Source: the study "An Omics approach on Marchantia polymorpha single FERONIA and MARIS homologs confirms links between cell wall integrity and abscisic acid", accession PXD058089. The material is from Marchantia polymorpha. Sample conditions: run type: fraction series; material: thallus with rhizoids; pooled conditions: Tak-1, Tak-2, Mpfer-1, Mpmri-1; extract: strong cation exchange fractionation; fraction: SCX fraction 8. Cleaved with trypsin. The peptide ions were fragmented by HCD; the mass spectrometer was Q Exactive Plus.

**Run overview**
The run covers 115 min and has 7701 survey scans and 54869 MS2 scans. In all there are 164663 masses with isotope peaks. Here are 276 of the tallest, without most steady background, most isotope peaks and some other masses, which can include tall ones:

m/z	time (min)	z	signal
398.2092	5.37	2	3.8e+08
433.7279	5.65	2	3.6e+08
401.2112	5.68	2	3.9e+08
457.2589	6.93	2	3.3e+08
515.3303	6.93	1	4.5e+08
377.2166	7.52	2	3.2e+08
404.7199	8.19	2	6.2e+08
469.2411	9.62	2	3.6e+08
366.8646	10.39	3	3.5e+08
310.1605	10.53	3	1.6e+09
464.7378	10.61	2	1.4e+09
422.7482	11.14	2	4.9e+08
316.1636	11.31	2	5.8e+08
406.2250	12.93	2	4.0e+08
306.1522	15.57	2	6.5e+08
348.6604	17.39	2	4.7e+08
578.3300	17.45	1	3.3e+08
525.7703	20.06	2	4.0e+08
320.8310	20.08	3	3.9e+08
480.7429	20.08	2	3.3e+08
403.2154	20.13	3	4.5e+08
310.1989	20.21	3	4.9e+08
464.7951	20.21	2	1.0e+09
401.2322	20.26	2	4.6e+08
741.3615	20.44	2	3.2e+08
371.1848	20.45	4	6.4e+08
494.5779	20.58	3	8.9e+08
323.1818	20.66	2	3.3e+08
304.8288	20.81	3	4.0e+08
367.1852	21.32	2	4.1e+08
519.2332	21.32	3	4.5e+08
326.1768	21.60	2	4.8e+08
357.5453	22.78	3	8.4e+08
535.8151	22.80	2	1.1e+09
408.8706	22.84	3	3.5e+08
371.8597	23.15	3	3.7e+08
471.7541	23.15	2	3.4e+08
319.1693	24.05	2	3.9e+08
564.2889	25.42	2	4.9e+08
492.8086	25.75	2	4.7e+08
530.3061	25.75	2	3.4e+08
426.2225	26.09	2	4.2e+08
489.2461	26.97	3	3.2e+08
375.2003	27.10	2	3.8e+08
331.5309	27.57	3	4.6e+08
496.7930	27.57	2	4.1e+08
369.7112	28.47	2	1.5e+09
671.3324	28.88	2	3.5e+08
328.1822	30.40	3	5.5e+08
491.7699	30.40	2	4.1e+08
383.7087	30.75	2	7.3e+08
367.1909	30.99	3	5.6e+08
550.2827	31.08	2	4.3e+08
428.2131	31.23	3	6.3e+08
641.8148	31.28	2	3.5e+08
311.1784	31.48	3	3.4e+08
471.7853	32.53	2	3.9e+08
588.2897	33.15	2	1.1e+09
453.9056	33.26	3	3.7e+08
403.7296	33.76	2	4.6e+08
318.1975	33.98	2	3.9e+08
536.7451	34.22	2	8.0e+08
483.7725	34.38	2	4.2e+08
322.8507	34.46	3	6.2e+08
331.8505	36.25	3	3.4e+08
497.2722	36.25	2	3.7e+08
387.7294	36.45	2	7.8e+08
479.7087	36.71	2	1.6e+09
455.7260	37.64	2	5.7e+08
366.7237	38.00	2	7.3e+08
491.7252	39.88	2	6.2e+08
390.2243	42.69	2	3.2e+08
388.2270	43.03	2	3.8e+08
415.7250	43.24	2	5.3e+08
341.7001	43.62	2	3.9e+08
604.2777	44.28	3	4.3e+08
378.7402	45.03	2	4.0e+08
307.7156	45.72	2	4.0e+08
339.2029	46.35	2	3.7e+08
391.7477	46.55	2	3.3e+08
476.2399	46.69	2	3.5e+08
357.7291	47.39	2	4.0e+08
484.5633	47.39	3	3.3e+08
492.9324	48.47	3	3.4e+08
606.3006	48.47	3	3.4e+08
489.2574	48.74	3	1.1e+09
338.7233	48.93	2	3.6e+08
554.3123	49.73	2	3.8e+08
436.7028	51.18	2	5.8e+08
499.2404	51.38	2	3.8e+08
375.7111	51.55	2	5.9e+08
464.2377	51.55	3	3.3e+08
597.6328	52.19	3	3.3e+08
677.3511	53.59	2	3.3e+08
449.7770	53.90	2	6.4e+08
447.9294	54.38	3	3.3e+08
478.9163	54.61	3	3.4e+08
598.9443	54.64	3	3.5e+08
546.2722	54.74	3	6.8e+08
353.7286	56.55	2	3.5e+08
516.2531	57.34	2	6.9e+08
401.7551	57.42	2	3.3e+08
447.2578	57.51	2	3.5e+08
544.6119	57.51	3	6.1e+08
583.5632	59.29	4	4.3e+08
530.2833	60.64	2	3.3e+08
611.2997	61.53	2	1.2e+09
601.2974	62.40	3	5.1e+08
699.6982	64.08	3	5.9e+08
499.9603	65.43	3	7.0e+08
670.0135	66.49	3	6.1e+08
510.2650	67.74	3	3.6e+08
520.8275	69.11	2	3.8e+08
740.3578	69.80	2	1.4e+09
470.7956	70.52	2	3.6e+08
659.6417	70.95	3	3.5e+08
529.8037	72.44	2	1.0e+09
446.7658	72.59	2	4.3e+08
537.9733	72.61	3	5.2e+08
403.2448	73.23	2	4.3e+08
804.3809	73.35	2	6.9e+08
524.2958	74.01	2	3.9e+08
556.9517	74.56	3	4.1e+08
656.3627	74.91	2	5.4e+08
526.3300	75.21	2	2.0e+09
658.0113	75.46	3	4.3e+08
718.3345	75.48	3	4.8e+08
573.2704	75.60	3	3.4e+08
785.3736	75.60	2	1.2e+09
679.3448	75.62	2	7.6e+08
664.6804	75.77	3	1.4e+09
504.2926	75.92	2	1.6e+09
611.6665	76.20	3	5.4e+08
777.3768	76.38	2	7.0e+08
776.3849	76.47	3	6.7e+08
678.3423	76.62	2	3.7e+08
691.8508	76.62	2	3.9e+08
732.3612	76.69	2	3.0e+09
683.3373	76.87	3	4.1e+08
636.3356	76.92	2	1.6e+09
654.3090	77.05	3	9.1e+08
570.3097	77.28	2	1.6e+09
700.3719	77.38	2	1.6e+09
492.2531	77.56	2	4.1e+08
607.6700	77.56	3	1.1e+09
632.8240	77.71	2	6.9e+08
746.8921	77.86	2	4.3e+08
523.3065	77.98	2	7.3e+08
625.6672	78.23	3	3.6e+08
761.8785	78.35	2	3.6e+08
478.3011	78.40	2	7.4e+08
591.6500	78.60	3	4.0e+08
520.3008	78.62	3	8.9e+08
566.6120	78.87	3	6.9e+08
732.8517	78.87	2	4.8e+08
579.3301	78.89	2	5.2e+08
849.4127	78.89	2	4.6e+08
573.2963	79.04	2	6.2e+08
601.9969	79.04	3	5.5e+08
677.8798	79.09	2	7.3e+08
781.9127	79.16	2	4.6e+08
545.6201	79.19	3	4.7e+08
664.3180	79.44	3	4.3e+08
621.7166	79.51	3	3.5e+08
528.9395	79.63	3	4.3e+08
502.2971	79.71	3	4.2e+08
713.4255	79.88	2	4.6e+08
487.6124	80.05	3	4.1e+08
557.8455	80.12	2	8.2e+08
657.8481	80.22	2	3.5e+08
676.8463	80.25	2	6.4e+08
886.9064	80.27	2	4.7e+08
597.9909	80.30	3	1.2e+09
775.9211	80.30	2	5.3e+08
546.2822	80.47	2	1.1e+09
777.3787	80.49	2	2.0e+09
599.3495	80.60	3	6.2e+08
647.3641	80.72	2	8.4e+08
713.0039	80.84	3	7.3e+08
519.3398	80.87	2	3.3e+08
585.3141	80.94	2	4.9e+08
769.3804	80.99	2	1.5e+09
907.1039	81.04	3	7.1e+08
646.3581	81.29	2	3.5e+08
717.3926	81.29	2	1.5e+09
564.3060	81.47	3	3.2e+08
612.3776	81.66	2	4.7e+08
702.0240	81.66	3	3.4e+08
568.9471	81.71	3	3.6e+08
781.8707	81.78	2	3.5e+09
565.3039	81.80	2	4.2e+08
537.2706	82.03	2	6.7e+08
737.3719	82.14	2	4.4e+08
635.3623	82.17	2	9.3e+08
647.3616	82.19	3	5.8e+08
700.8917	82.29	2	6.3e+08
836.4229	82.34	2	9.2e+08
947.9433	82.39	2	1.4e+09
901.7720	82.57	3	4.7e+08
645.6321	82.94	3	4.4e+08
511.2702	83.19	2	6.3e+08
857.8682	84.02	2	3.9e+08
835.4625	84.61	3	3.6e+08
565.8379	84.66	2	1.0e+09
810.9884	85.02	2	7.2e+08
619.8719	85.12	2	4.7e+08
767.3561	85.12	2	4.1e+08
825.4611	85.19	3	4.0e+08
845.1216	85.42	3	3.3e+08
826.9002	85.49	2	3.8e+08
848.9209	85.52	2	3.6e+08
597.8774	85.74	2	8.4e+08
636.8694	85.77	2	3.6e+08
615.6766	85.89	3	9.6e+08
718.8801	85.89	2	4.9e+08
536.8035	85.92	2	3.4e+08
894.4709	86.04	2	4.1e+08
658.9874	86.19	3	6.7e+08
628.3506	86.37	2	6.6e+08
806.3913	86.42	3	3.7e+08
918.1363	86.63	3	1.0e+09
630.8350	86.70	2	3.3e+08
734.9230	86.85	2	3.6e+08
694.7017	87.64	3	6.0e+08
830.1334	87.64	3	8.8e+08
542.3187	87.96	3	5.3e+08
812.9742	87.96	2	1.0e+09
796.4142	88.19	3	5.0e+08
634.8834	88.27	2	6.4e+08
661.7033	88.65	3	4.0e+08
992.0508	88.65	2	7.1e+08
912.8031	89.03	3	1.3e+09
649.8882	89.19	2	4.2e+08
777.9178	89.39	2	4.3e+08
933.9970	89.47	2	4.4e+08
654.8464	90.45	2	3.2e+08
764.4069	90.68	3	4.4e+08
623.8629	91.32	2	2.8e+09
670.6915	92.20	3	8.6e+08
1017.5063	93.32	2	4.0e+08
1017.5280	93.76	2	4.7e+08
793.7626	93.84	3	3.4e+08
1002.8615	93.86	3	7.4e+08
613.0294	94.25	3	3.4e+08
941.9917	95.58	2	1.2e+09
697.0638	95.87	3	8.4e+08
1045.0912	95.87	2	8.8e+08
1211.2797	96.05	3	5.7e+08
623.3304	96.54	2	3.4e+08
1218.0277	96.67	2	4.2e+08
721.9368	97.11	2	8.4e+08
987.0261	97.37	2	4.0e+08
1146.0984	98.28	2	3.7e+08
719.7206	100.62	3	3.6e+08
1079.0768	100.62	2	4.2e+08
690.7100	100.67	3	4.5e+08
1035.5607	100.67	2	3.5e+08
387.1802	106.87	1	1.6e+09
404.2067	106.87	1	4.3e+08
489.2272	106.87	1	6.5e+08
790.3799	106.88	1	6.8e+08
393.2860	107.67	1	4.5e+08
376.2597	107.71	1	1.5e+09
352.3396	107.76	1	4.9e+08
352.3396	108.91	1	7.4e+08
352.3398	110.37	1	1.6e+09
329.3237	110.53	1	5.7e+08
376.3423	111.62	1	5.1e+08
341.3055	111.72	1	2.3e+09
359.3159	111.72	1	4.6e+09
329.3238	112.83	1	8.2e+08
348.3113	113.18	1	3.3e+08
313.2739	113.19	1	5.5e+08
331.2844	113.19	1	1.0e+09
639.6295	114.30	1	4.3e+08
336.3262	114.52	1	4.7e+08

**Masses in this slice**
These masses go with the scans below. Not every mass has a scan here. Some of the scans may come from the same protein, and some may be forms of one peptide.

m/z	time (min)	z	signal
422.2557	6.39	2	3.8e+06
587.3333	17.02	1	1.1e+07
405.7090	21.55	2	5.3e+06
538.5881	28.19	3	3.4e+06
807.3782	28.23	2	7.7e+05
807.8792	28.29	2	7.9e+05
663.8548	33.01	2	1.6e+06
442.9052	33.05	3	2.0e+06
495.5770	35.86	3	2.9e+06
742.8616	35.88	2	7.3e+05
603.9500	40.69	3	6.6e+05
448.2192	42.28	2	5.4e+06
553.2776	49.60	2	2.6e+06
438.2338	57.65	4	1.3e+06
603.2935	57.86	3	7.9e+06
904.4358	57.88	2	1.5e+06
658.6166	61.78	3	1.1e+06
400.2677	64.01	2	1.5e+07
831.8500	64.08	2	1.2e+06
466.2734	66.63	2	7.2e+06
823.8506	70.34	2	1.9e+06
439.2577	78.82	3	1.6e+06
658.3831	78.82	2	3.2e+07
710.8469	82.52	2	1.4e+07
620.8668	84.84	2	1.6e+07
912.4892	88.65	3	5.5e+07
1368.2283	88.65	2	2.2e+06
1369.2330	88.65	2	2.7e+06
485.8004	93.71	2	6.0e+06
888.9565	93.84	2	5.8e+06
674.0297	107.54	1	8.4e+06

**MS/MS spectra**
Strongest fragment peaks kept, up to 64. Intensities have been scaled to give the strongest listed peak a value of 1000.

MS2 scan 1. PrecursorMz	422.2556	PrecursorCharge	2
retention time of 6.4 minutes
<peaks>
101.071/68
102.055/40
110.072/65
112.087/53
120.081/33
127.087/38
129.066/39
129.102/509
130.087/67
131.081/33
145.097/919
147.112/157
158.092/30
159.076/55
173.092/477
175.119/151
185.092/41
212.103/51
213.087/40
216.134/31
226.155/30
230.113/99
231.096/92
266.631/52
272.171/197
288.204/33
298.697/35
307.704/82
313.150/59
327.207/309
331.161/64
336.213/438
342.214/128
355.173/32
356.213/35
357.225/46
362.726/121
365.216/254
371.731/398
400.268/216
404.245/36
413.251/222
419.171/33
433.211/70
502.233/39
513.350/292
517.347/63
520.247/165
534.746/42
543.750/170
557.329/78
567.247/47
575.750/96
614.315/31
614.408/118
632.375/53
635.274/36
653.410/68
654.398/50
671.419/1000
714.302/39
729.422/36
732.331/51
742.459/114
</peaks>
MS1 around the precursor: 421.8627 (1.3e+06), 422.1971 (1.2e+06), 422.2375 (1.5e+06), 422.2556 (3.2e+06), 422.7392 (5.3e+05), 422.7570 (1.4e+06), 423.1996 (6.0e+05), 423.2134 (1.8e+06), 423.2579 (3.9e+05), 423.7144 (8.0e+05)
Best hit: TAGTLKPR (confident, 99%)
Matched peaks: 671.419 y6; 145.097 a2; 173.092 b2; 336.213 y6^2+; 371.731 y7^2+; 327.207 y6-H2O^2+; 513.350 y4; 413.251 precursor-H2O^2+; 400.268 y3; 272.171 y2; 175.119 y1; 362.726 y7-H2O^2+; 742.459 y7; 230.113 b3; 307.704 y5^2+; 653.410 y6-H2O; 101.071 int(AG-CO); 331.161 b4; 313.150 b4-H2O; 159.076 int(GT); 112.087 imm R-NH3; 212.103 b3-H2O; 654.398 y6-NH3; 129.066 int(AG); 298.697 y5-H2O^2+; 131.081 int(GT-CO); 226.155 int(KP); 158.092 y1-NH3

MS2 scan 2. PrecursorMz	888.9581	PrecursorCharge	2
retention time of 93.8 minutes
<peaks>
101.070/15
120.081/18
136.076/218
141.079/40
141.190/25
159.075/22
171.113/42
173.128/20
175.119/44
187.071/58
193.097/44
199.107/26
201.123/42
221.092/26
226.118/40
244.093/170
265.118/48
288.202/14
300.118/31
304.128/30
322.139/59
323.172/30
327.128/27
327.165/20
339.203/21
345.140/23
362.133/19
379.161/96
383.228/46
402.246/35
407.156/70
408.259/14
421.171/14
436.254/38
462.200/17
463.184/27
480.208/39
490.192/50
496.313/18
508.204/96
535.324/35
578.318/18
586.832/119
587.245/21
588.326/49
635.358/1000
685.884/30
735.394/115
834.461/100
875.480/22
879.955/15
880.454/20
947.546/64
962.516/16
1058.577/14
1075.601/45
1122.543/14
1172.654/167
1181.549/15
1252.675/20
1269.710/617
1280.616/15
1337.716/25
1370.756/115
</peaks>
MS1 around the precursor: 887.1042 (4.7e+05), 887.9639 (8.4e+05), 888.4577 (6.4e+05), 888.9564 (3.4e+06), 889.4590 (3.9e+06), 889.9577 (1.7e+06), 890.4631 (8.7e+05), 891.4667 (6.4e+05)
Best hit: DAGYTPPQIVFWNLR (confident, 99%)
Matched peaks: 635.358 y10^2+; 1269.710 y10; 136.076 imm Y; 244.093 b3; 1172.654 y9; 586.832 y9^2+; 735.394 y5; 1370.756 y11; 834.461 y6; 379.161 a4; 508.204 b5; 407.156 b4; 947.546 y7; 322.139 int(GYT); 187.071 b2; 490.192 b5-H2O; 588.326 y4; 265.118 int(YT); 1075.601 y8; 175.119 y1; 193.097 int(GY-CO); 171.113 int(TP-CO); 226.118 int(PQ); 480.208 a5; 436.254 int(PPQI); 535.324 int(PPQIV); 402.246 y3; 685.884 y11^2+; 304.128 int(GYT-H2O); 323.172 int(PPQ); 221.092 int(GY); 199.107 int(TP); 159.075 a2; 587.245 b6-H2O; 339.203 int(PQI); 1252.675 y10-NH3; 880.454 precursor-H2O^2+ 13C; 120.081 imm F; 578.318 y9-NH3^2+; 879.955 precursor-H2O^2+; 101.070 imm Q; 1058.577 y8-NH3; 288.202 y2

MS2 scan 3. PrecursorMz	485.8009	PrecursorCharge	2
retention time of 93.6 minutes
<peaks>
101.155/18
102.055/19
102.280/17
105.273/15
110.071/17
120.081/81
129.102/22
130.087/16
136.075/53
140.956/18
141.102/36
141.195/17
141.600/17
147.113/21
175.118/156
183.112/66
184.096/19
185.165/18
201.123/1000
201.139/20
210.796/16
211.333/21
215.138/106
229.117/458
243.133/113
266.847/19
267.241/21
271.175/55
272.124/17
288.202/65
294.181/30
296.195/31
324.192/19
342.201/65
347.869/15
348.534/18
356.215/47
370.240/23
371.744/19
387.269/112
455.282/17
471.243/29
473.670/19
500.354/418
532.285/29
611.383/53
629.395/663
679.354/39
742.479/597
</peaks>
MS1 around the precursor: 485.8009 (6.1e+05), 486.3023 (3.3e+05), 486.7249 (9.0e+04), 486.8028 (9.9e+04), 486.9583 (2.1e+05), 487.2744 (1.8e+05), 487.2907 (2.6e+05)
Best hit: DLLELVLR (confident, 99%)
Matched peaks: 201.123 a2; 629.395 y5; 742.479 y6; 229.117 b2; 500.354 y4; 175.118 y1; 243.133 int(LE); 387.269 y3; 215.138 int(LE-CO); 342.201 b3; 288.202 y2; 271.175 y2-NH3; 611.383 y5-H2O; 356.215 int(LLE); 471.243 b4; 370.240 y3-NH3; 102.055 imm E; 371.744 y6^2+; 324.192 b3-H2O; 455.282 int(LELV)

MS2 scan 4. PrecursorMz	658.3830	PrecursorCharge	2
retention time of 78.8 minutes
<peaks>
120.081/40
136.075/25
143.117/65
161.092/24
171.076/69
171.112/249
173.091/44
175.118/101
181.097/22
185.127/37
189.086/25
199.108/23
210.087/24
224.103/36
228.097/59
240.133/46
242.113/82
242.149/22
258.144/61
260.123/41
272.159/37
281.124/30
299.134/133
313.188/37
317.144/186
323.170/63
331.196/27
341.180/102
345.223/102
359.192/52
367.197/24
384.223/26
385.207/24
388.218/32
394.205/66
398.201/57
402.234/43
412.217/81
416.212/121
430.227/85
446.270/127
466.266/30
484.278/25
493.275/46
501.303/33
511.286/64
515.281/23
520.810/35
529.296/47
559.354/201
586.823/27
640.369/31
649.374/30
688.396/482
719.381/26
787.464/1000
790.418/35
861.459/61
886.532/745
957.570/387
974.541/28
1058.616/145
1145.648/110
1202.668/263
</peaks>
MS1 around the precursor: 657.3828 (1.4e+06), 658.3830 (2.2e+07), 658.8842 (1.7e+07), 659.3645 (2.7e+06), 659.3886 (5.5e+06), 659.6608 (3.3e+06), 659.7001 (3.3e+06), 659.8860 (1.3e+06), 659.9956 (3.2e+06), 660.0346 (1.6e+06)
Best hit: IGSTAVVELTGLR (confident, 99%)
Matched peaks: 787.464 y7; 886.532 y8; 688.396 y6; 957.570 y9; 1202.668 y12; 171.112 b2; 559.354 y5; 317.144 int(GSTA); 1058.616 y10; 446.270 y4; 1145.648 y11; 341.180 b4-H2O; 345.223 y3; 175.118 y1; 430.227 b5; 242.113 int(STA-H2O); 412.217 b5-H2O; 171.076 int(ST-H2O); 143.117 a2; 511.286 b6-H2O; 258.144 b3; 359.192 b4; 529.296 b6; 240.133 b3-H2O; 173.091 int(TA); 402.234 a5; 260.123 int(STA); 272.159 int(TAV); 520.810 y10-H2O^2+; 501.303 a6; 649.374 precursor-H2O^2+; 331.196 a4; 189.086 int(ST); 161.092 int(ST-CO)

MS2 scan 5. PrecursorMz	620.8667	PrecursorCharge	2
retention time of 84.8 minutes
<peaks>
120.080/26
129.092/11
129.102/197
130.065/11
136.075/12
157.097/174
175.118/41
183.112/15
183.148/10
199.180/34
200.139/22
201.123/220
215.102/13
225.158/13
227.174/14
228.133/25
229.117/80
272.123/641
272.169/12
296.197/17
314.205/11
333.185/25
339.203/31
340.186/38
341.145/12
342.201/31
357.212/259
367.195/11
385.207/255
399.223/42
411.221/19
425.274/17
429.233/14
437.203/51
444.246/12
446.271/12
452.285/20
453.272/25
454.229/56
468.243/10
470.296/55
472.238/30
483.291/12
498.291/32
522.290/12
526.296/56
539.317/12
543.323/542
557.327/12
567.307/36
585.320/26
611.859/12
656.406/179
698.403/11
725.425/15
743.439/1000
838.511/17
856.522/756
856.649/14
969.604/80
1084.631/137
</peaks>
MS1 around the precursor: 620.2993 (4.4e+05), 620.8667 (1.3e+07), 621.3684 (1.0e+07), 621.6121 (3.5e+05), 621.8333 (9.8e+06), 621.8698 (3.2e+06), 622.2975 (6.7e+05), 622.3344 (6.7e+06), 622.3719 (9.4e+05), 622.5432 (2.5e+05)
Best hit: GVDIISLPLGTR (confident, 99%)
Matched peaks: 743.439 y7; 856.522 y8; 272.123 b3; 543.323 y5; 357.212 a4; 385.207 b4; 201.123 int(IS); 129.102 a2; 656.406 y6; 157.097 b2; 1084.631 y10; 969.604 y9; 229.117 int(DI); 526.296 y5-NH3; 470.296 a5; 175.118 y1; 567.307 b6-H2O; 199.180 int(II-CO); 498.291 b5; 342.201 int(DII); 585.320 b6; 333.185 y3; 838.511 y8-H2O; 296.197 int(IIS-H2O); 183.112 int(IS-H2O); 725.425 y7-H2O; 227.174 int(II); 429.233 int(DIIS); 215.102 int(VD); 611.859 precursor-H2O^2+; 557.327 a6; 446.271 y4; 367.195 b4-H2O; 314.205 int(IIS); 698.403 b7

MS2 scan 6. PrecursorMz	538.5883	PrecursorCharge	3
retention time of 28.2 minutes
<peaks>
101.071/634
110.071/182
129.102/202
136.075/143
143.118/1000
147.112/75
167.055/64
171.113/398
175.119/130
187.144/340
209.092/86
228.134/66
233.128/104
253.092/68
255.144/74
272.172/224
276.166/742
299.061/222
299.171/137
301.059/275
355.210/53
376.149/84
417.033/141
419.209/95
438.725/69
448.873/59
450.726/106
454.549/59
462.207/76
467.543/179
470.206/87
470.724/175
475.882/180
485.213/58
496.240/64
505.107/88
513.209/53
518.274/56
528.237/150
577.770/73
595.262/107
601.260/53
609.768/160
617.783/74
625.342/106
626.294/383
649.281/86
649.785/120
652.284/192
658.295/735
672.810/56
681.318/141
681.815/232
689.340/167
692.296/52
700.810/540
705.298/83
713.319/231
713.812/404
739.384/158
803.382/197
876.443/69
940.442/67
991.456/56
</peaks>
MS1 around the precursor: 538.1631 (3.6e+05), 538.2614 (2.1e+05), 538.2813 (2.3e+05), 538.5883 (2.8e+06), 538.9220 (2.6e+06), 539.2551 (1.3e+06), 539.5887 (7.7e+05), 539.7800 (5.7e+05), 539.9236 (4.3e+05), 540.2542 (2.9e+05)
Best hit: AVQPYDHNGNVM(+15.99)PR (confident, 99%)
Matched peaks: 143.118 a2; 658.295 y11^2+; 101.071 imm Q; 713.812 y12-NH3^2+; 171.113 b2; 626.294 y11-CH4SO^2+; 713.319 y12-H2O^2+; 272.172 y2; 803.382 y7; 110.071 imm H; 470.724 y8^2+; 689.340 y6; 609.768 y10^2+; 739.384 y7-CH4SO; 528.237 y9^2+; 136.075 imm Y; 299.171 b3; 175.119 y1; 649.785 y11-NH3^2+; 625.342 y6-CH4SO; 419.209 y3; 376.149 int(PYD); 462.207 y8-NH3^2+; 255.144 y2-NH3; 577.770 y10-CH4SO^2+; 876.443 y8-CH4SO; 438.725 y8-CH4SO^2+; 253.092 int(DH); 940.442 y8; 228.134 int(VQ); 496.240 y9-CH4SO^2+; 518.274 y4; 601.260 y10-NH3^2+; 355.210 y3-CH4SO; 513.209 int(PYDH)

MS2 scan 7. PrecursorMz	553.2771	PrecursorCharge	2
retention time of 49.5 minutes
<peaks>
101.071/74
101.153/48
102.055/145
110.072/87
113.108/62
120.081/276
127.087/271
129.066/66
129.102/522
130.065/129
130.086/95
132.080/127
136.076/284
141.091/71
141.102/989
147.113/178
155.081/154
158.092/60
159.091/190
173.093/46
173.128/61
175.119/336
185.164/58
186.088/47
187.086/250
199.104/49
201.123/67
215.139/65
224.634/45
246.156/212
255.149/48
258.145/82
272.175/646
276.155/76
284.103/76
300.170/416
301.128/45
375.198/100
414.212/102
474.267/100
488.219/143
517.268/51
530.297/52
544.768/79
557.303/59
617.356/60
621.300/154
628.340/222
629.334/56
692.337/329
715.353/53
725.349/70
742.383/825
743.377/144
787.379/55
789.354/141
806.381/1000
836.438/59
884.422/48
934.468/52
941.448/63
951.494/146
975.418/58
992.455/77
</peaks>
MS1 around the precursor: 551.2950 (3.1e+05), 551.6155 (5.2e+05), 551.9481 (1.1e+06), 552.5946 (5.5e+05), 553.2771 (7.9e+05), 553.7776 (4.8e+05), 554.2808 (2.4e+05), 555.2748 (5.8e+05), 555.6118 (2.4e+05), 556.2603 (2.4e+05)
Best hit: LWNAM(+15.99)VEAR (confident, 99%)
Matched peaks: 806.381 y7; 742.383 y7-CH4SO; 272.175 a2; 300.170 b2; 175.119 y1; 692.337 y6; 628.340 y6-CH4SO; 246.156 y2; 159.091 imm W; 621.300 y5; 102.055 imm E; 488.219 y8-NH3^2+; 789.354 y7-NH3; 414.212 b3; 474.267 y4; 375.198 y3; 992.455 y8; 158.092 y1-NH3; 557.303 y5-CH4SO

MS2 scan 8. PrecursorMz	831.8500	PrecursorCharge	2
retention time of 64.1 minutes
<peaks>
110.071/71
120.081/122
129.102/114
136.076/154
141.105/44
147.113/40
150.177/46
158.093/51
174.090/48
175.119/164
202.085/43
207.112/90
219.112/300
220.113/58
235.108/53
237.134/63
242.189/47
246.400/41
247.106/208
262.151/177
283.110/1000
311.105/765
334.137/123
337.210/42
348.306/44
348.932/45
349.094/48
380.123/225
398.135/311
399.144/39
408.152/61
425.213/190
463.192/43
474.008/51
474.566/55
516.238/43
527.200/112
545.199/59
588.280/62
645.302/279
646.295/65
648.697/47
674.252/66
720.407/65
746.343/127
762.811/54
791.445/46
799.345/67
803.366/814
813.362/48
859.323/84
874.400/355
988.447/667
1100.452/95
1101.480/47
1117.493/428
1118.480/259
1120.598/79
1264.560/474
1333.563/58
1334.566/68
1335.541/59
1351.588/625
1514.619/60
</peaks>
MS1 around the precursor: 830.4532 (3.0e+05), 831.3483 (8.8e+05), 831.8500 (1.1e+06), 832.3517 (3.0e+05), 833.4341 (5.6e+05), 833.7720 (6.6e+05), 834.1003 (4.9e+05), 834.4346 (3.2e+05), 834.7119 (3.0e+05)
Best hit: M(+15.99)YSFENAGTGYYSR at M+1 (confident, 99%)
Matched peaks: 283.110 a2; 803.366 y7; 311.105 b2; 988.447 y9; 1351.588 y12; 1264.560 y11; 1117.493 y10; 874.400 y8; 398.135 b3; 645.302 y5; 380.123 b3-H2O; 247.106 b2-CH4SO; 425.213 y3; 262.151 y2; 175.119 y1; 136.076 imm Y; 746.343 y6; 334.137 b3-CH4SO; 120.081 imm F; 527.200 b4-H2O; 1100.452 y10-NH3; 207.112 int(SF-CO); 859.323 b7; 1334.566 y12-NH3; 799.345 precursor-CH4SO^2+; 674.252 b5; 588.280 y4; 545.199 b4; 1333.563 y12-H2O; 235.108 int(SF); 158.093 y1-NH3

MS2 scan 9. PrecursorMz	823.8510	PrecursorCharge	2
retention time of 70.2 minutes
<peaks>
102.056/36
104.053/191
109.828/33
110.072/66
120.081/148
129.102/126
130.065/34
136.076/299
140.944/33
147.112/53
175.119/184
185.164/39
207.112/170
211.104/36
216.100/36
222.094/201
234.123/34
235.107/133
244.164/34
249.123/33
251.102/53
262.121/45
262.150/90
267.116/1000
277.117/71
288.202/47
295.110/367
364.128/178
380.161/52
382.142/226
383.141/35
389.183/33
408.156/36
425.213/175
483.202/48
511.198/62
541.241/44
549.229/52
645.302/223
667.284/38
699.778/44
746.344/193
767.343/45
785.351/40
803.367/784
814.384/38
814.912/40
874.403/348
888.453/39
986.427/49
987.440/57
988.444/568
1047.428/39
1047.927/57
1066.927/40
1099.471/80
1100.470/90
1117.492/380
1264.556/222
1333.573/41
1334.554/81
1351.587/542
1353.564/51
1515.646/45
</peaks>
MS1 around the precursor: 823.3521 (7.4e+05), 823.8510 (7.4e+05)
Best hit: MYSFENAGTGYYSR at M+1 (confident, 99%)
Matched peaks: 267.116 a2; 803.367 y7; 988.444 y9; 1351.587 y12; 1117.492 y10; 295.110 b2; 874.403 y8; 136.076 imm Y; 382.142 b3; 645.302 y5; 1264.556 y11; 746.344 y6; 104.053 imm M; 175.119 y1; 364.128 b3-H2O; 425.213 y3; 207.112 int(SF-CO); 120.081 imm F; 235.107 int(SF); 262.150 y2; 1100.470 y10-NH3; 1334.554 y12-NH3; 1099.471 y10-H2O; 277.117 int(FE); 511.198 b4-H2O; 251.102 int(YS); 1333.573 y12-H2O; 785.351 y7-H2O; 102.056 imm E; 249.123 int(FE-CO)

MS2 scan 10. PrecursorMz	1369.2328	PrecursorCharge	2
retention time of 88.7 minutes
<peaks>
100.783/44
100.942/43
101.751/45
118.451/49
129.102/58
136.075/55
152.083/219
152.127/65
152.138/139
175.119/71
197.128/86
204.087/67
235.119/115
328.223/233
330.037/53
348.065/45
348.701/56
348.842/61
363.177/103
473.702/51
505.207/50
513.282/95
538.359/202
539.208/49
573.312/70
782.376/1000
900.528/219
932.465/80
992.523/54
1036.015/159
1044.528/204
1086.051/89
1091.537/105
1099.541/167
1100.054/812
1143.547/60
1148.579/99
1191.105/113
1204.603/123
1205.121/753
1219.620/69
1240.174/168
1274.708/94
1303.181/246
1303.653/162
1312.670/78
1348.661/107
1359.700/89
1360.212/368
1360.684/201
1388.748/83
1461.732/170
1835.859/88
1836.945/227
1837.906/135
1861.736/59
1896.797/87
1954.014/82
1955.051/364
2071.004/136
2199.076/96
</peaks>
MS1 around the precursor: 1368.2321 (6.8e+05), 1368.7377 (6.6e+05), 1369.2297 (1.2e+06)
Best hit: GAEVRPGDPIQVELPN(+0.98)YPHQPLPVL at M+1 (probable, 85%); alternatively none of these (unlikely, 15%)
Matched peaks: 782.376 b8; 1100.054 b20^2+; 1205.121 b22^2+; 1360.212 precursor-NH3^2+; 1955.051 y17; 1303.181 b24^2+; 328.223 y3; 1836.945 b17; 900.528 y8; 538.359 y5; 1240.174 y22^2+; 1036.015 b19^2+; 2071.004 b19; 235.119 int(PH); 1348.661 b13; 1091.537 b20-NH3^2+; 363.177 int(PHQ); 1148.579 b21^2+; 2199.076 b20; 513.282 b5; 1359.700 precursor-H2O^2+; 197.128 int(PV); 1388.748 y12; 573.312 int(PHQPL); 1219.620 b12; 136.075 imm Y; 992.523 b10

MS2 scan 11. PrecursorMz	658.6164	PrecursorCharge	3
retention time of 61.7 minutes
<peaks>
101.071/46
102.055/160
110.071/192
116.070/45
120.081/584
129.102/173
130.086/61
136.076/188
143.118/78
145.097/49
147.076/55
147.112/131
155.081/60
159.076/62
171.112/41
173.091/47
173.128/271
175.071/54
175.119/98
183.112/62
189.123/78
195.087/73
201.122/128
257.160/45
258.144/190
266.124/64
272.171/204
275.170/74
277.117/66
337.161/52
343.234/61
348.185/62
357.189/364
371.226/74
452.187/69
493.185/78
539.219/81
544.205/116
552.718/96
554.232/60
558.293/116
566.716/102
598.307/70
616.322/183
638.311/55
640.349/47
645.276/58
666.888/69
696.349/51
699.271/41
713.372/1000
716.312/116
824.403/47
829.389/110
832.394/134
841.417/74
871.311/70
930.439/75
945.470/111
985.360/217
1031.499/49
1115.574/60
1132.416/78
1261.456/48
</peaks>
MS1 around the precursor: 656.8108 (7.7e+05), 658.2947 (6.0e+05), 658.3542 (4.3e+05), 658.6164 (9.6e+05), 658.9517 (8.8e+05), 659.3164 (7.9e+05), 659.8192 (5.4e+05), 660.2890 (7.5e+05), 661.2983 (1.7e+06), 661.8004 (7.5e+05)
Best hit: SSDSHGQGDNFEPGTWRP (confident, 99%)
Matched peaks: 713.372 y6; 120.081 imm F; 357.189 y6^2+; 985.360 b10; 272.171 y2; 110.071 imm H; 616.322 y5; 102.055 imm E; 566.716 b11^2+; 493.185 b10^2+; 1132.416 b11; 195.087 int(HG); 871.311 b9; 598.307 y5-H2O; 277.117 int(FE); 159.076 int(GT); 348.185 y6-H2O^2+; 155.081 int(PG); 147.076 a2; 175.071 b2; 696.349 y6-NH3; 1261.456 b12; 824.403 y7-H2O; 101.071 imm Q; 116.070 y1; 699.271 b7

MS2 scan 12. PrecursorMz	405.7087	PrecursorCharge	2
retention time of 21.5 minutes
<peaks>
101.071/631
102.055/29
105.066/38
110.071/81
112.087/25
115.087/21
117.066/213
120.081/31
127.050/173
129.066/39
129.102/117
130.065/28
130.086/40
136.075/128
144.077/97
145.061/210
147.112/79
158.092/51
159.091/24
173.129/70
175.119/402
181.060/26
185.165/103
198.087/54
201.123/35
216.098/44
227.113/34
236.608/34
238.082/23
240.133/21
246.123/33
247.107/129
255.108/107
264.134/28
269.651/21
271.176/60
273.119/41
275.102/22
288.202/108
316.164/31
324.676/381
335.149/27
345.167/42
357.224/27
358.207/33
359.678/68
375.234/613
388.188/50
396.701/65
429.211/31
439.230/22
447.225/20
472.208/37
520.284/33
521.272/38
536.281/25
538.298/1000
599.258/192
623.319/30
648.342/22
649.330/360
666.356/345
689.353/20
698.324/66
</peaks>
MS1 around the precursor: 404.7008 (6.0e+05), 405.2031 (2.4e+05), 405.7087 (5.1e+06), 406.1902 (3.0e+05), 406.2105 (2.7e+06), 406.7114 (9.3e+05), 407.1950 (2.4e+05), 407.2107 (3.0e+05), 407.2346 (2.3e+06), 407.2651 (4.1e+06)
Best hit: GSQYSIR (confident, 99%)
Matched peaks: 538.298 y4; 101.071 imm Q; 375.234 y3; 175.119 y1; 324.676 y5-H2O^2+; 649.330 y5-NH3; 666.356 y5; 117.066 a2; 145.061 b2; 127.050 b2-H2O; 136.075 imm Y; 288.202 y2; 255.108 b3-H2O; 173.129 int(SI-CO); 396.701 precursor-H2O^2+; 271.176 y2-NH3; 198.087 int(SQ-H2O); 158.092 y1-NH3; 216.098 int(SQ); 273.119 b3; 521.272 y4-NH3; 201.123 int(SI); 520.284 y4-H2O; 358.207 y3-NH3; 357.224 y3-H2O; 112.087 imm R-NH3; 648.342 y5-H2O; 269.651 y4^2+

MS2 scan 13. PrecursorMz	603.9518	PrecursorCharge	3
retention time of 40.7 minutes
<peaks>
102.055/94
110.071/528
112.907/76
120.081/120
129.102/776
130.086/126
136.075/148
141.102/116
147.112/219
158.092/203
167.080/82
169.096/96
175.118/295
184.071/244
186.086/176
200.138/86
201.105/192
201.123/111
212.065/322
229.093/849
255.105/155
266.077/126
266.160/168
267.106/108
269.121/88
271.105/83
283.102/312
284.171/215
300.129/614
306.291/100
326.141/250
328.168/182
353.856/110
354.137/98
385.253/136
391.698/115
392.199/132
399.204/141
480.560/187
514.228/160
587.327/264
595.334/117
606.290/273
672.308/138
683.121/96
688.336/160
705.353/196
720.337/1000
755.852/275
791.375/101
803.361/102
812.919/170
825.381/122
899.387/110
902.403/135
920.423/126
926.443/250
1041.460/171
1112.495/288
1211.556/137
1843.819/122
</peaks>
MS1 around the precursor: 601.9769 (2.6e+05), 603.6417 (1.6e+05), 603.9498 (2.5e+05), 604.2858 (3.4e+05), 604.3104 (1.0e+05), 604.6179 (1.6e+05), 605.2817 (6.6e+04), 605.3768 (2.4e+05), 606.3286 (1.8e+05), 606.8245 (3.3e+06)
Best hit: NNAAPMVADTHFQEHK (confident, 99%)
Matched peaks: 720.337 y12^2+; 229.093 b2; 129.102 y1-H2O; 300.129 b3; 110.071 imm H; 212.065 b2-NH3; 283.102 b3-NH3; 1112.495 y9; 755.852 y13^2+; 606.290 y10^2+; 926.443 y7; 147.112 y1; 284.171 y2; 158.092 int(NA-CO); 328.168 int(PMV); 186.086 int(NA); 1041.460 y8; 266.160 y2-H2O; 688.336 y5; 514.228 int(PMVAD); 399.204 int(APMV); 130.086 y1-NH3; 120.081 imm F; 141.102 int(AP-CO); 267.106 int(EH); 791.375 y14^2+; 354.137 b4-NH3; 169.096 int(AP); 102.055 imm E

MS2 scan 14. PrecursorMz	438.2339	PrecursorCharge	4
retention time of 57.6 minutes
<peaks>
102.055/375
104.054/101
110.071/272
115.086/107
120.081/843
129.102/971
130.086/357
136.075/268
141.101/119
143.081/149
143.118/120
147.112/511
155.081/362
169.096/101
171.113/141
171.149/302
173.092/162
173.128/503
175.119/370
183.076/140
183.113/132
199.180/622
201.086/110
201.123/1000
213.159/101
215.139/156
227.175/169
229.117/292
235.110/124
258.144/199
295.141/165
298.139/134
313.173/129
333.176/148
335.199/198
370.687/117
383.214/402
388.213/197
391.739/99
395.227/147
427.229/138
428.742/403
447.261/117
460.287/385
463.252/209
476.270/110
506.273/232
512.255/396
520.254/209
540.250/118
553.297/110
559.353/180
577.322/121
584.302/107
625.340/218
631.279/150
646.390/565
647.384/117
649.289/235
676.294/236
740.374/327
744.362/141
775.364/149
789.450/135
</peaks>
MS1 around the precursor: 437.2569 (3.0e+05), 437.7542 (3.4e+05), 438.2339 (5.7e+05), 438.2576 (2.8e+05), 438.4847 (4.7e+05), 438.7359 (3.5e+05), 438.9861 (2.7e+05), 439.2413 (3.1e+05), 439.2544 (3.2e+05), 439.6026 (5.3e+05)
Best hit: EAPTKQEILDLEAHR (confident, 99%)
Matched peaks: 383.214 y3; 512.255 y4; 102.055 a1; 175.119 y1; 110.071 imm H; 625.340 y5; 388.213 y13^4+; 173.092 a2; 183.076 b2-H2O; 427.229 y7^2+; 298.139 b3; 313.173 y5^2+; 370.687 y6^2+; 201.086 b2; 584.302 int(PTKQE)

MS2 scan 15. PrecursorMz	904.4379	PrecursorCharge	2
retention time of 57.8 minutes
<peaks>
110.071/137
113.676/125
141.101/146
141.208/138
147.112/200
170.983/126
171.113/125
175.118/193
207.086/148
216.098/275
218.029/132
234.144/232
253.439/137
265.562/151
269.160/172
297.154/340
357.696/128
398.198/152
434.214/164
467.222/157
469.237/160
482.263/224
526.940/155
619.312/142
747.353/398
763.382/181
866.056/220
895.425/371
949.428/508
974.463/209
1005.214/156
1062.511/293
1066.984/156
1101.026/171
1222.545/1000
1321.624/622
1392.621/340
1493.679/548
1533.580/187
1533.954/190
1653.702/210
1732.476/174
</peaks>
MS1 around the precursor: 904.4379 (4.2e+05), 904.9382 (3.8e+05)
Best hit: GASVTAVC(+57.02)LSQDHTFSK (confident, 99%)
Matched peaks: 1222.545 y10; 1321.624 y11; 1493.679 y13; 949.428 y8; 747.353 y13^2+; 895.425 precursor-H2O^2+; 297.154 b4-H2O; 1062.511 y9; 216.098 b3; 234.144 y2; 482.263 y4; 147.112 y1; 469.237 b6-H2O; 398.198 b5-H2O; 619.312 y5; 110.071 imm H; 171.113 int(AV)

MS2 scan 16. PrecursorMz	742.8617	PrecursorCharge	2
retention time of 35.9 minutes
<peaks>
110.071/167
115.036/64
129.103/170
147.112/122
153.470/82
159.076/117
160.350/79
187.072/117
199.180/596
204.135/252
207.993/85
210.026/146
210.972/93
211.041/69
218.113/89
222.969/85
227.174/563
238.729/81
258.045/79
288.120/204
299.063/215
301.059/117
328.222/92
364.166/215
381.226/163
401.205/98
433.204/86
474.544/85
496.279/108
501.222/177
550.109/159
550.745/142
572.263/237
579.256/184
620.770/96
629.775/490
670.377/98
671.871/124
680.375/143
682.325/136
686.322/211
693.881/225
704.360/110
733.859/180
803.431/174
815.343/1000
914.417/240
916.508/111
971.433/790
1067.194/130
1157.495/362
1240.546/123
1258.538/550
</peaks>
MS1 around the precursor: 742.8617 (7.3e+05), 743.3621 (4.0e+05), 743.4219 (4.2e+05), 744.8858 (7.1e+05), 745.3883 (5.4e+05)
Best hit: LLTGEGVAGDAHC(+57.02)GK (confident, 99%)
Matched peaks: 815.343 y8; 971.433 y10; 199.180 a2; 227.174 b2; 1258.538 y13; 629.775 y13^2+; 1157.495 y12; 204.135 y2; 914.417 y9; 572.263 y5; 364.166 y3; 686.322 y14^2+; 288.120 int(TGE); 579.256 y12^2+; 733.859 precursor-H2O^2+; 501.222 y4; 129.103 y1-H2O; 110.071 imm H; 550.745 y11^2+; 1240.546 y13-H2O; 147.112 y1; 187.072 int(GE); 159.076 int(TG); 496.279 b5-H2O; 401.205 int(LTGE); 670.377 b7; 620.770 y13-H2O^2+; 328.222 b3

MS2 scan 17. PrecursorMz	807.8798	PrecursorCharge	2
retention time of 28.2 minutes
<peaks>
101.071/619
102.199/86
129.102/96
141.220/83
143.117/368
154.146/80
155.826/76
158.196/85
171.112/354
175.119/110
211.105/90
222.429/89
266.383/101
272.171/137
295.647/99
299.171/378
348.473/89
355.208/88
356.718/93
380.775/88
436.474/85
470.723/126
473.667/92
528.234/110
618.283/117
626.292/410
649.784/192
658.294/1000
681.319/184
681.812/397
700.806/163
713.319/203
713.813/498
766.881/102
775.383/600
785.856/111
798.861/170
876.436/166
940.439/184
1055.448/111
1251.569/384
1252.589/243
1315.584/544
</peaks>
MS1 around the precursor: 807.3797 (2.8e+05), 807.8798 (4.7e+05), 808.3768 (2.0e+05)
Best hit: AVQPYDHNGNVM(+15.99)PR at M+1 (likely, 80%); alternatively AVQPYDH(+15.99)NGNVMPR at M+1 (unlikely, 5%); alternatively none of these (unlikely, 15%)
Too few site-determining ions to place the modification firmly.
Matched peaks, assuming the first: 658.294 y11^2+; 101.071 imm Q; 1315.584 y11; 713.813 y12-NH3^2+; 626.292 y11-CH4SO^2+; 299.171 b3; 143.117 a2; 171.112 b2; 713.319 y12-H2O^2+; 649.784 y11-NH3^2+; 940.439 y8; 798.861 precursor-NH3^2+; 876.436 y8-CH4SO; 272.171 y2; 470.723 y8^2+; 175.119 y1; 528.234 y9^2+; 355.208 y3-CH4SO

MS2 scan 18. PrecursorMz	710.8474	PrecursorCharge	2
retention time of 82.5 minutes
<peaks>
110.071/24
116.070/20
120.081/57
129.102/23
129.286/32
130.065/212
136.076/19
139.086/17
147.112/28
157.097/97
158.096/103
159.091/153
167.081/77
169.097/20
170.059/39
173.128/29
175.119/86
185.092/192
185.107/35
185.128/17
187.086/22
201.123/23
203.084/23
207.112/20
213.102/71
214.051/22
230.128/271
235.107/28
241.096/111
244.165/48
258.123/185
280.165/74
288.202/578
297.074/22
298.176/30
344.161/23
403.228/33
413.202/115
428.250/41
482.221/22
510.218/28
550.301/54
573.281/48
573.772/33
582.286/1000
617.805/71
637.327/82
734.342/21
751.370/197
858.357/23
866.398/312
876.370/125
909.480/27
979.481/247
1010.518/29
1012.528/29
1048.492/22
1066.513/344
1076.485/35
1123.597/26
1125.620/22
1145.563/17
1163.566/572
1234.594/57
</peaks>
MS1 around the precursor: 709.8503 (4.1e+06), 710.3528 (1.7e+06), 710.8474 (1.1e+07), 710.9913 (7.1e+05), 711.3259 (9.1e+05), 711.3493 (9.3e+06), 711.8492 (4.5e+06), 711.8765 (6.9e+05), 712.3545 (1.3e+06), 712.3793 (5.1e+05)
Best hit: WAPSLDNSFDLR (confident, 99%)
Matched peaks: 582.286 y10^2+; 288.202 y2; 1163.566 y10; 1066.513 y9; 866.398 y7; 230.128 a2; 979.481 y8; 751.370 y6; 185.092 int(PS); 258.123 b2; 159.091 imm W; 413.202 int(PSLD); 157.097 int(PS-CO); 175.119 y1; 637.327 y5; 167.081 int(PS-H2O); 280.165 int(PSL-H2O); 617.805 y11^2+; 120.081 imm F; 1234.594 y11; 550.301 y4; 573.281 y10-H2O^2+; 403.228 y3; 573.772 y10-NH3^2+; 298.176 int(PSL); 173.128 int(SL-CO); 235.107 int(SF); 201.123 int(SL); 734.342 y6-NH3; 207.112 int(SF-CO); 169.097 int(AP); 1145.563 y10-H2O

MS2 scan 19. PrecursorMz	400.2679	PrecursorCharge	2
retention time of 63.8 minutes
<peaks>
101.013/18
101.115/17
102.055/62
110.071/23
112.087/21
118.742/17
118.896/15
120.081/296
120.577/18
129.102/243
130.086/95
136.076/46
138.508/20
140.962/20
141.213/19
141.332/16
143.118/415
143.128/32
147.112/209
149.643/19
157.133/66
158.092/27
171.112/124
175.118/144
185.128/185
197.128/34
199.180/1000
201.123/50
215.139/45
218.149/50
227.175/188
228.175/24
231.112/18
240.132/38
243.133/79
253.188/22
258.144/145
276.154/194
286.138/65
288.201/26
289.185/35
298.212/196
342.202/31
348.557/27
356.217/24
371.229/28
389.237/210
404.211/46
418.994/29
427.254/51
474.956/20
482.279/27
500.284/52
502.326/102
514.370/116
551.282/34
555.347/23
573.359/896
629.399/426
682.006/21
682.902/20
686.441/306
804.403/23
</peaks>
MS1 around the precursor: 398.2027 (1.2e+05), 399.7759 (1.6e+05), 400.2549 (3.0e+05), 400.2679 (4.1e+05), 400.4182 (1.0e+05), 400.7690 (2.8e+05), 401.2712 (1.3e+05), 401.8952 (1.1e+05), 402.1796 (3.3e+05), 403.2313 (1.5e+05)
Best hit: IIALLEK (probable, 95%)
Matched peaks: 199.180 a2; 573.359 y5; 686.441 y6; 129.102 y1-H2O; 389.237 y3; 147.112 y1; 298.212 b3; 276.154 y2; 227.175 b2; 185.128 int(IA); 258.144 y2-H2O; 502.326 y4; 130.086 y1-NH3; 243.133 int(LE); 157.133 int(IA-CO); 102.055 imm E; 427.254 int(ALLE); 215.139 int(LE-CO); 371.229 y3-H2O; 356.217 int(LLE); 555.347 y5-H2O

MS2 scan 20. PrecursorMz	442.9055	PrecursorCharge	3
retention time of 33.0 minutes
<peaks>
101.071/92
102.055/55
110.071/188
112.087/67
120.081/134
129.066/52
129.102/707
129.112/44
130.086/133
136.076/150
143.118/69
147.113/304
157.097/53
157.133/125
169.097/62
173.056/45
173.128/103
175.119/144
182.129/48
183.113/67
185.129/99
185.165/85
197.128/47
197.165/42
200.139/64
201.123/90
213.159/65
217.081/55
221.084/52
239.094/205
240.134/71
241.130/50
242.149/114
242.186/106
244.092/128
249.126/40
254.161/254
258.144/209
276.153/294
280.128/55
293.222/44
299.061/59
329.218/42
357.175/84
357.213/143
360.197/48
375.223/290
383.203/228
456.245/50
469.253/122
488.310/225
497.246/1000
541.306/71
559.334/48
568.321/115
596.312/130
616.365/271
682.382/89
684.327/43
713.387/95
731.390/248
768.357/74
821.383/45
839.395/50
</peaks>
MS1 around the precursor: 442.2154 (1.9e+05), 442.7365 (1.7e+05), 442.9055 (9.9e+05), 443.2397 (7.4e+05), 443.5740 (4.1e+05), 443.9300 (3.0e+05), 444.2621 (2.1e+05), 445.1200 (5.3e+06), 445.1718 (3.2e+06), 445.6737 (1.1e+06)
Best hit: RPENVDGALVEK (confident, 99%)
Matched peaks: 497.246 b4; 129.102 y1-H2O; 147.113 y1; 276.153 y2; 375.223 y3; 616.365 y6; 254.161 b2; 731.390 y7; 383.203 b3; 488.310 y4; 258.144 y2-H2O; 357.213 y3-H2O; 130.086 y1-NH3; 596.312 b5; 244.092 int(EN); 157.133 int(AL-CO); 469.253 a4; 568.321 a5; 242.149 int(GAL); 185.129 int(AL); 713.387 y7-H2O; 101.071 int(GA-CO); 185.165 int(LV-CO); 357.175 int(DGAL); 768.357 b7; 112.087 imm R-NH3; 213.159 int(LV); 102.055 imm E; 129.066 int(GA); 839.395 b8; 173.056 int(DG); 821.383 b8-H2O; 129.112 a1; 249.126 b4^2+

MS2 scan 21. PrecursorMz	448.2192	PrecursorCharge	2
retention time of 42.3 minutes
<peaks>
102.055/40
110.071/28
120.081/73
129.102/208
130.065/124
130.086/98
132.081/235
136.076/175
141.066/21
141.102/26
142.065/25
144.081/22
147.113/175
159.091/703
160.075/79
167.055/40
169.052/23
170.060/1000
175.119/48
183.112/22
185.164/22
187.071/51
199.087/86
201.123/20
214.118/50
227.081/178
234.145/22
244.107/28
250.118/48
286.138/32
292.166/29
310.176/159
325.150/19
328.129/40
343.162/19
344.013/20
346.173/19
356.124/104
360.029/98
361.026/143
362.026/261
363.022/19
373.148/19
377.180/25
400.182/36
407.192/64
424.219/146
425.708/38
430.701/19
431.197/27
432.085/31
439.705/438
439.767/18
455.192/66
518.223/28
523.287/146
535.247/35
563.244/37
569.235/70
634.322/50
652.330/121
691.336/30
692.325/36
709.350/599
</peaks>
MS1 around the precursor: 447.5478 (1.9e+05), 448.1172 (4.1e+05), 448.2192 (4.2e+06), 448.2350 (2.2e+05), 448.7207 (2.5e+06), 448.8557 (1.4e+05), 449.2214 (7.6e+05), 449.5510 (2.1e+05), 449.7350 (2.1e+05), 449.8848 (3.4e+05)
Best hit: WGEVNYK (confident, 99%)
Matched peaks: 159.091 imm W; 709.350 y6; 439.705 precursor-NH3^2+; 129.102 y1-H2O; 136.076 imm Y; 147.113 y1; 310.176 y2; 424.219 y3; 523.287 y4; 652.330 y5; 130.086 y1-NH3; 569.235 b5-NH3; 407.192 y3-NH3; 187.071 int(GE); 634.322 y5-H2O; 214.118 int(VN); 102.055 imm E; 692.325 y6-NH3; 400.182 int(GEVN); 286.138 int(GEV); 691.336 y6-H2O; 292.166 y2-H2O; 244.107 b2; 377.180 int(VNY); 343.162 int(EVN); 346.173 y6-H2O^2+; 373.148 b3; 325.150 int(EVN-H2O)

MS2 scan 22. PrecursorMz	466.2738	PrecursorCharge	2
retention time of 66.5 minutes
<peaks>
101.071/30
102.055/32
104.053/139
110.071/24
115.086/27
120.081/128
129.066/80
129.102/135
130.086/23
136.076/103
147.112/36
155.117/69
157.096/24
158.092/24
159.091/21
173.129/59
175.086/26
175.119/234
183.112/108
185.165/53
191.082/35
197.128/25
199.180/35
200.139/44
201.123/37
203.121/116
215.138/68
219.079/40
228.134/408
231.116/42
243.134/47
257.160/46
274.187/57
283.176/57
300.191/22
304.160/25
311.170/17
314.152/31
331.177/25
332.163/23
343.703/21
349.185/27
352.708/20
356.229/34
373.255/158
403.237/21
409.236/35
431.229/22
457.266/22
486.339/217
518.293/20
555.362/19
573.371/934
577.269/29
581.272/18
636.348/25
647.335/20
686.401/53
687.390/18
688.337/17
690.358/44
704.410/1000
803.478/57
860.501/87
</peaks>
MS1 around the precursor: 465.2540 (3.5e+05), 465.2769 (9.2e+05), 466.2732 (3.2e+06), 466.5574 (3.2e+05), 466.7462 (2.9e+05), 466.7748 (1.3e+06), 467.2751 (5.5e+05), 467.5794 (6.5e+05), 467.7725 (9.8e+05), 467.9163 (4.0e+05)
Best hit: AGVMSIVVR (confident, 99%)
Matched peaks: 704.410 y6; 573.371 y5; 228.134 b3; 175.119 y1; 486.339 y4; 373.255 y3; 104.053 imm M; 129.102 int(GV-CO); 203.121 int(VM-CO); 183.112 int(SI-H2O); 860.501 y8; 129.066 b2; 173.129 int(SI-CO); 274.187 y2; 803.478 y7; 686.401 y6-H2O; 257.160 y2-NH3; 200.139 a3; 231.116 int(VM); 219.079 int(MS); 201.123 int(SI); 191.082 int(MS-CO); 356.229 y3-NH3; 314.152 int(MSI-H2O); 101.071 a2; 158.092 y1-NH3; 157.096 int(GV); 332.163 int(MSI); 457.266 precursor-H2O^2+; 300.191 int(SIV); 431.229 int(VMSI); 343.703 y6-H2O^2+; 352.708 y6^2+; 555.362 y5-H2O; 687.390 y6-NH3

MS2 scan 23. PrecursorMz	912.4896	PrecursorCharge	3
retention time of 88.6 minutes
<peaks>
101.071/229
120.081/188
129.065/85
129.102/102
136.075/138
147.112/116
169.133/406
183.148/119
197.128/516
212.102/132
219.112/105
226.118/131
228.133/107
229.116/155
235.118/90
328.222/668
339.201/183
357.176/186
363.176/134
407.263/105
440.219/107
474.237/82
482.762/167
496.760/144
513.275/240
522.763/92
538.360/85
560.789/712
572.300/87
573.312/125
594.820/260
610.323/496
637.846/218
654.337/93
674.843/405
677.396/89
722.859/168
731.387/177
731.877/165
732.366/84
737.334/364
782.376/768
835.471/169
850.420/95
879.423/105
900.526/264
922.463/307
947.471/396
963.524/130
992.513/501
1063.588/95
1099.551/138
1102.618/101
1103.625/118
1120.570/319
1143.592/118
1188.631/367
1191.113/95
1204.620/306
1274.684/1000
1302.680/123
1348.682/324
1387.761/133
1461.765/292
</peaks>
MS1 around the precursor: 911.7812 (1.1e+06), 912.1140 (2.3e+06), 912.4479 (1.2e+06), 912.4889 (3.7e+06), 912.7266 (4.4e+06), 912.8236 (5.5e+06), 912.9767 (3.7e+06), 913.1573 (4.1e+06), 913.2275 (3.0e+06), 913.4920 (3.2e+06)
Best hit: GAEVRPGDPIQVELPNYPHQPLPVL (confident, 99%)
Matched peaks: 1274.684 y11; 782.376 b8; 560.789 b11^2+; 328.222 y3; 197.128 int(PV); 992.513 b10; 610.323 b6; 169.133 int(PV-CO); 674.843 b13^2+; 737.334 int(PNYPHQ); 1348.682 b13; 1120.570 b11; 1204.620 b22^2+; 1461.765 b14; 900.526 y8; 513.275 b5; 101.071 a2; 637.846 y11^2+; 357.176 b4; 339.201 int(PIQ); 731.387 b14^2+; 229.116 int(EV); 496.760 b10^2+; 1099.551 b20^2+; 136.075 imm Y; 363.176 int(PHQ); 1387.761 y12; 212.102 int(PN); 226.118 int(QP); 573.312 int(PHQPL); 1302.680 b24^2+; 228.133 int(QV); 440.219 b9^2+; 407.263 int(PLPV); 879.423 b9; 1063.588 y9; 235.118 int(PH); 538.360 y5; 129.065 b2

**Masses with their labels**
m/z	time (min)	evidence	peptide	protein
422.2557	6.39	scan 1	TAGTLKPR	DUF2828 domain-containing protein (A0A176VHT3)
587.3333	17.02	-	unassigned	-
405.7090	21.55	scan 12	GSQYSIR	MOSC domain-containing protein (A0AAF6B7X2)
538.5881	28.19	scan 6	AVQPYDHNGNVM(+15.99)PR	MOSC domain-containing protein (A0AAF6B7X2)
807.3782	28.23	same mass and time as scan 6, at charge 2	AVQPYDHNGNVM(+15.99)PR	MOSC domain-containing protein (A0AAF6B7X2)
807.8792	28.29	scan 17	AVQPYDHNGNVM(+15.99)PR at M+1 (site uncertain)	MOSC domain-containing protein (A0AAF6B7X2)
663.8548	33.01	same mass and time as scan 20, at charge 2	RPENVDGALVEK	NADH dehydrogenase [ubiquinone] 1 alpha subcomplex subunit 12 (A0A176VZ53)
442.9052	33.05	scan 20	RPENVDGALVEK	NADH dehydrogenase [ubiquinone] 1 alpha subcomplex subunit 12 (A0A176VZ53)
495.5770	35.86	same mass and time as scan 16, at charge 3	LLTGEGVAGDAHC(+57.02)GK	MOSC domain-containing protein (A0AAF6B7X2)
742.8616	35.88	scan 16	LLTGEGVAGDAHC(+57.02)GK	MOSC domain-containing protein (A0AAF6B7X2)
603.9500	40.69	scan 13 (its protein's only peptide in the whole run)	NNAAPMVADTHFQEHK	Uncharacterized protein (A0A176VKJ7) (rests on one peptide)
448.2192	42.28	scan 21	WGEVNYK	DUF2828 domain-containing protein (A0A176VHT3)
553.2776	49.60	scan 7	LWNAM(+15.99)VEAR	DUF2828 domain-containing protein (A0A176VHT3)
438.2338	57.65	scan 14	EAPTKQEILDLEAHR	NADH dehydrogenase [ubiquinone] 1 alpha subcomplex subunit 12 (A0A176VZ53)
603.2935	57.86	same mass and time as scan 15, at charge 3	GASVTAVC(+57.02)LSQDHTFSK	MOSC domain-containing protein (A0AAF6B7X2)
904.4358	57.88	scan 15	GASVTAVC(+57.02)LSQDHTFSK	MOSC domain-containing protein (A0AAF6B7X2)
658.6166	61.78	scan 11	SSDSHGQGDNFEPGTWRP	NADH dehydrogenase [ubiquinone] 1 alpha subcomplex subunit 12 (A0A176VZ53)
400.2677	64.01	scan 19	IIALLEK	DUF2828 domain-containing protein (A0A176VHT3)
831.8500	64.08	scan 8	M(+15.99)YSFENAGTGYYSR at M+1	DUF2828 domain-containing protein (A0A176VHT3)
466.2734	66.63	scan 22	AGVMSIVVR	MOSC domain-containing protein (A0AAF6B7X2)
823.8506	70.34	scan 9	MYSFENAGTGYYSR at M+1	DUF2828 domain-containing protein (A0A176VHT3)
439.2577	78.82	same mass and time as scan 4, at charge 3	IGSTAVVELTGLR	MOSC domain-containing protein (A0AAF6B7X2)
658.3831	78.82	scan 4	IGSTAVVELTGLR	MOSC domain-containing protein (A0AAF6B7X2)
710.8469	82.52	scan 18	WAPSLDNSFDLR	DUF2828 domain-containing protein (A0A176VHT3)
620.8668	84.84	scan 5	GVDIISLPLGTR	MOSC domain-containing protein (A0AAF6B7X2)
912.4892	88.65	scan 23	GAEVRPGDPIQVELPNYPHQPLPVL	MOSC domain-containing protein (A0AAF6B7X2)
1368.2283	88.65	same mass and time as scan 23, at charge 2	GAEVRPGDPIQVELPNYPHQPLPVL	MOSC domain-containing protein (A0AAF6B7X2)
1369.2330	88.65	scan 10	GAEVRPGDPIQVELPN(+0.98)YPHQPLPVL at M+1	MOSC domain-containing protein (A0AAF6B7X2)
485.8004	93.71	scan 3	DLLELVLR	DUF2828 domain-containing protein (A0A176VHT3)
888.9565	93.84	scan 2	DAGYTPPQIVFWNLR	DUF2828 domain-containing protein (A0A176VHT3)
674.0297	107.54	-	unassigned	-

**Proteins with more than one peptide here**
- Scans 1, 2, 3, 7, 8, 9, 18, 19 and 21: 8 peptides of DUF2828 domain-containing protein (AXG93_4698s1240, A0A176VHT3). These scans cover residues 99-105, 165-172, 233-241, 259-272, 282-289, 368-379, 439-445 and 654-668 of its 725 residues.
- Scans 4, 5, 6, 10, 12, 15, 16, 17, 22 and 23: 8 peptides of MOSC domain-containing protein (Mp_4g08920, A0AAF6B7X2). These scans cover residues 2-40, 91-102, 105-117 and 133-180 of its 180 residues.
- Scans 11, 14 and 20: 3 peptides of NADH dehydrogenase [ubiquinone] 1 alpha subcomplex subunit 12 (AXG93_1480s1080, A0A176VZ53). These scans cover residues 30-41, 69-83 and 191-208 of its 208 residues.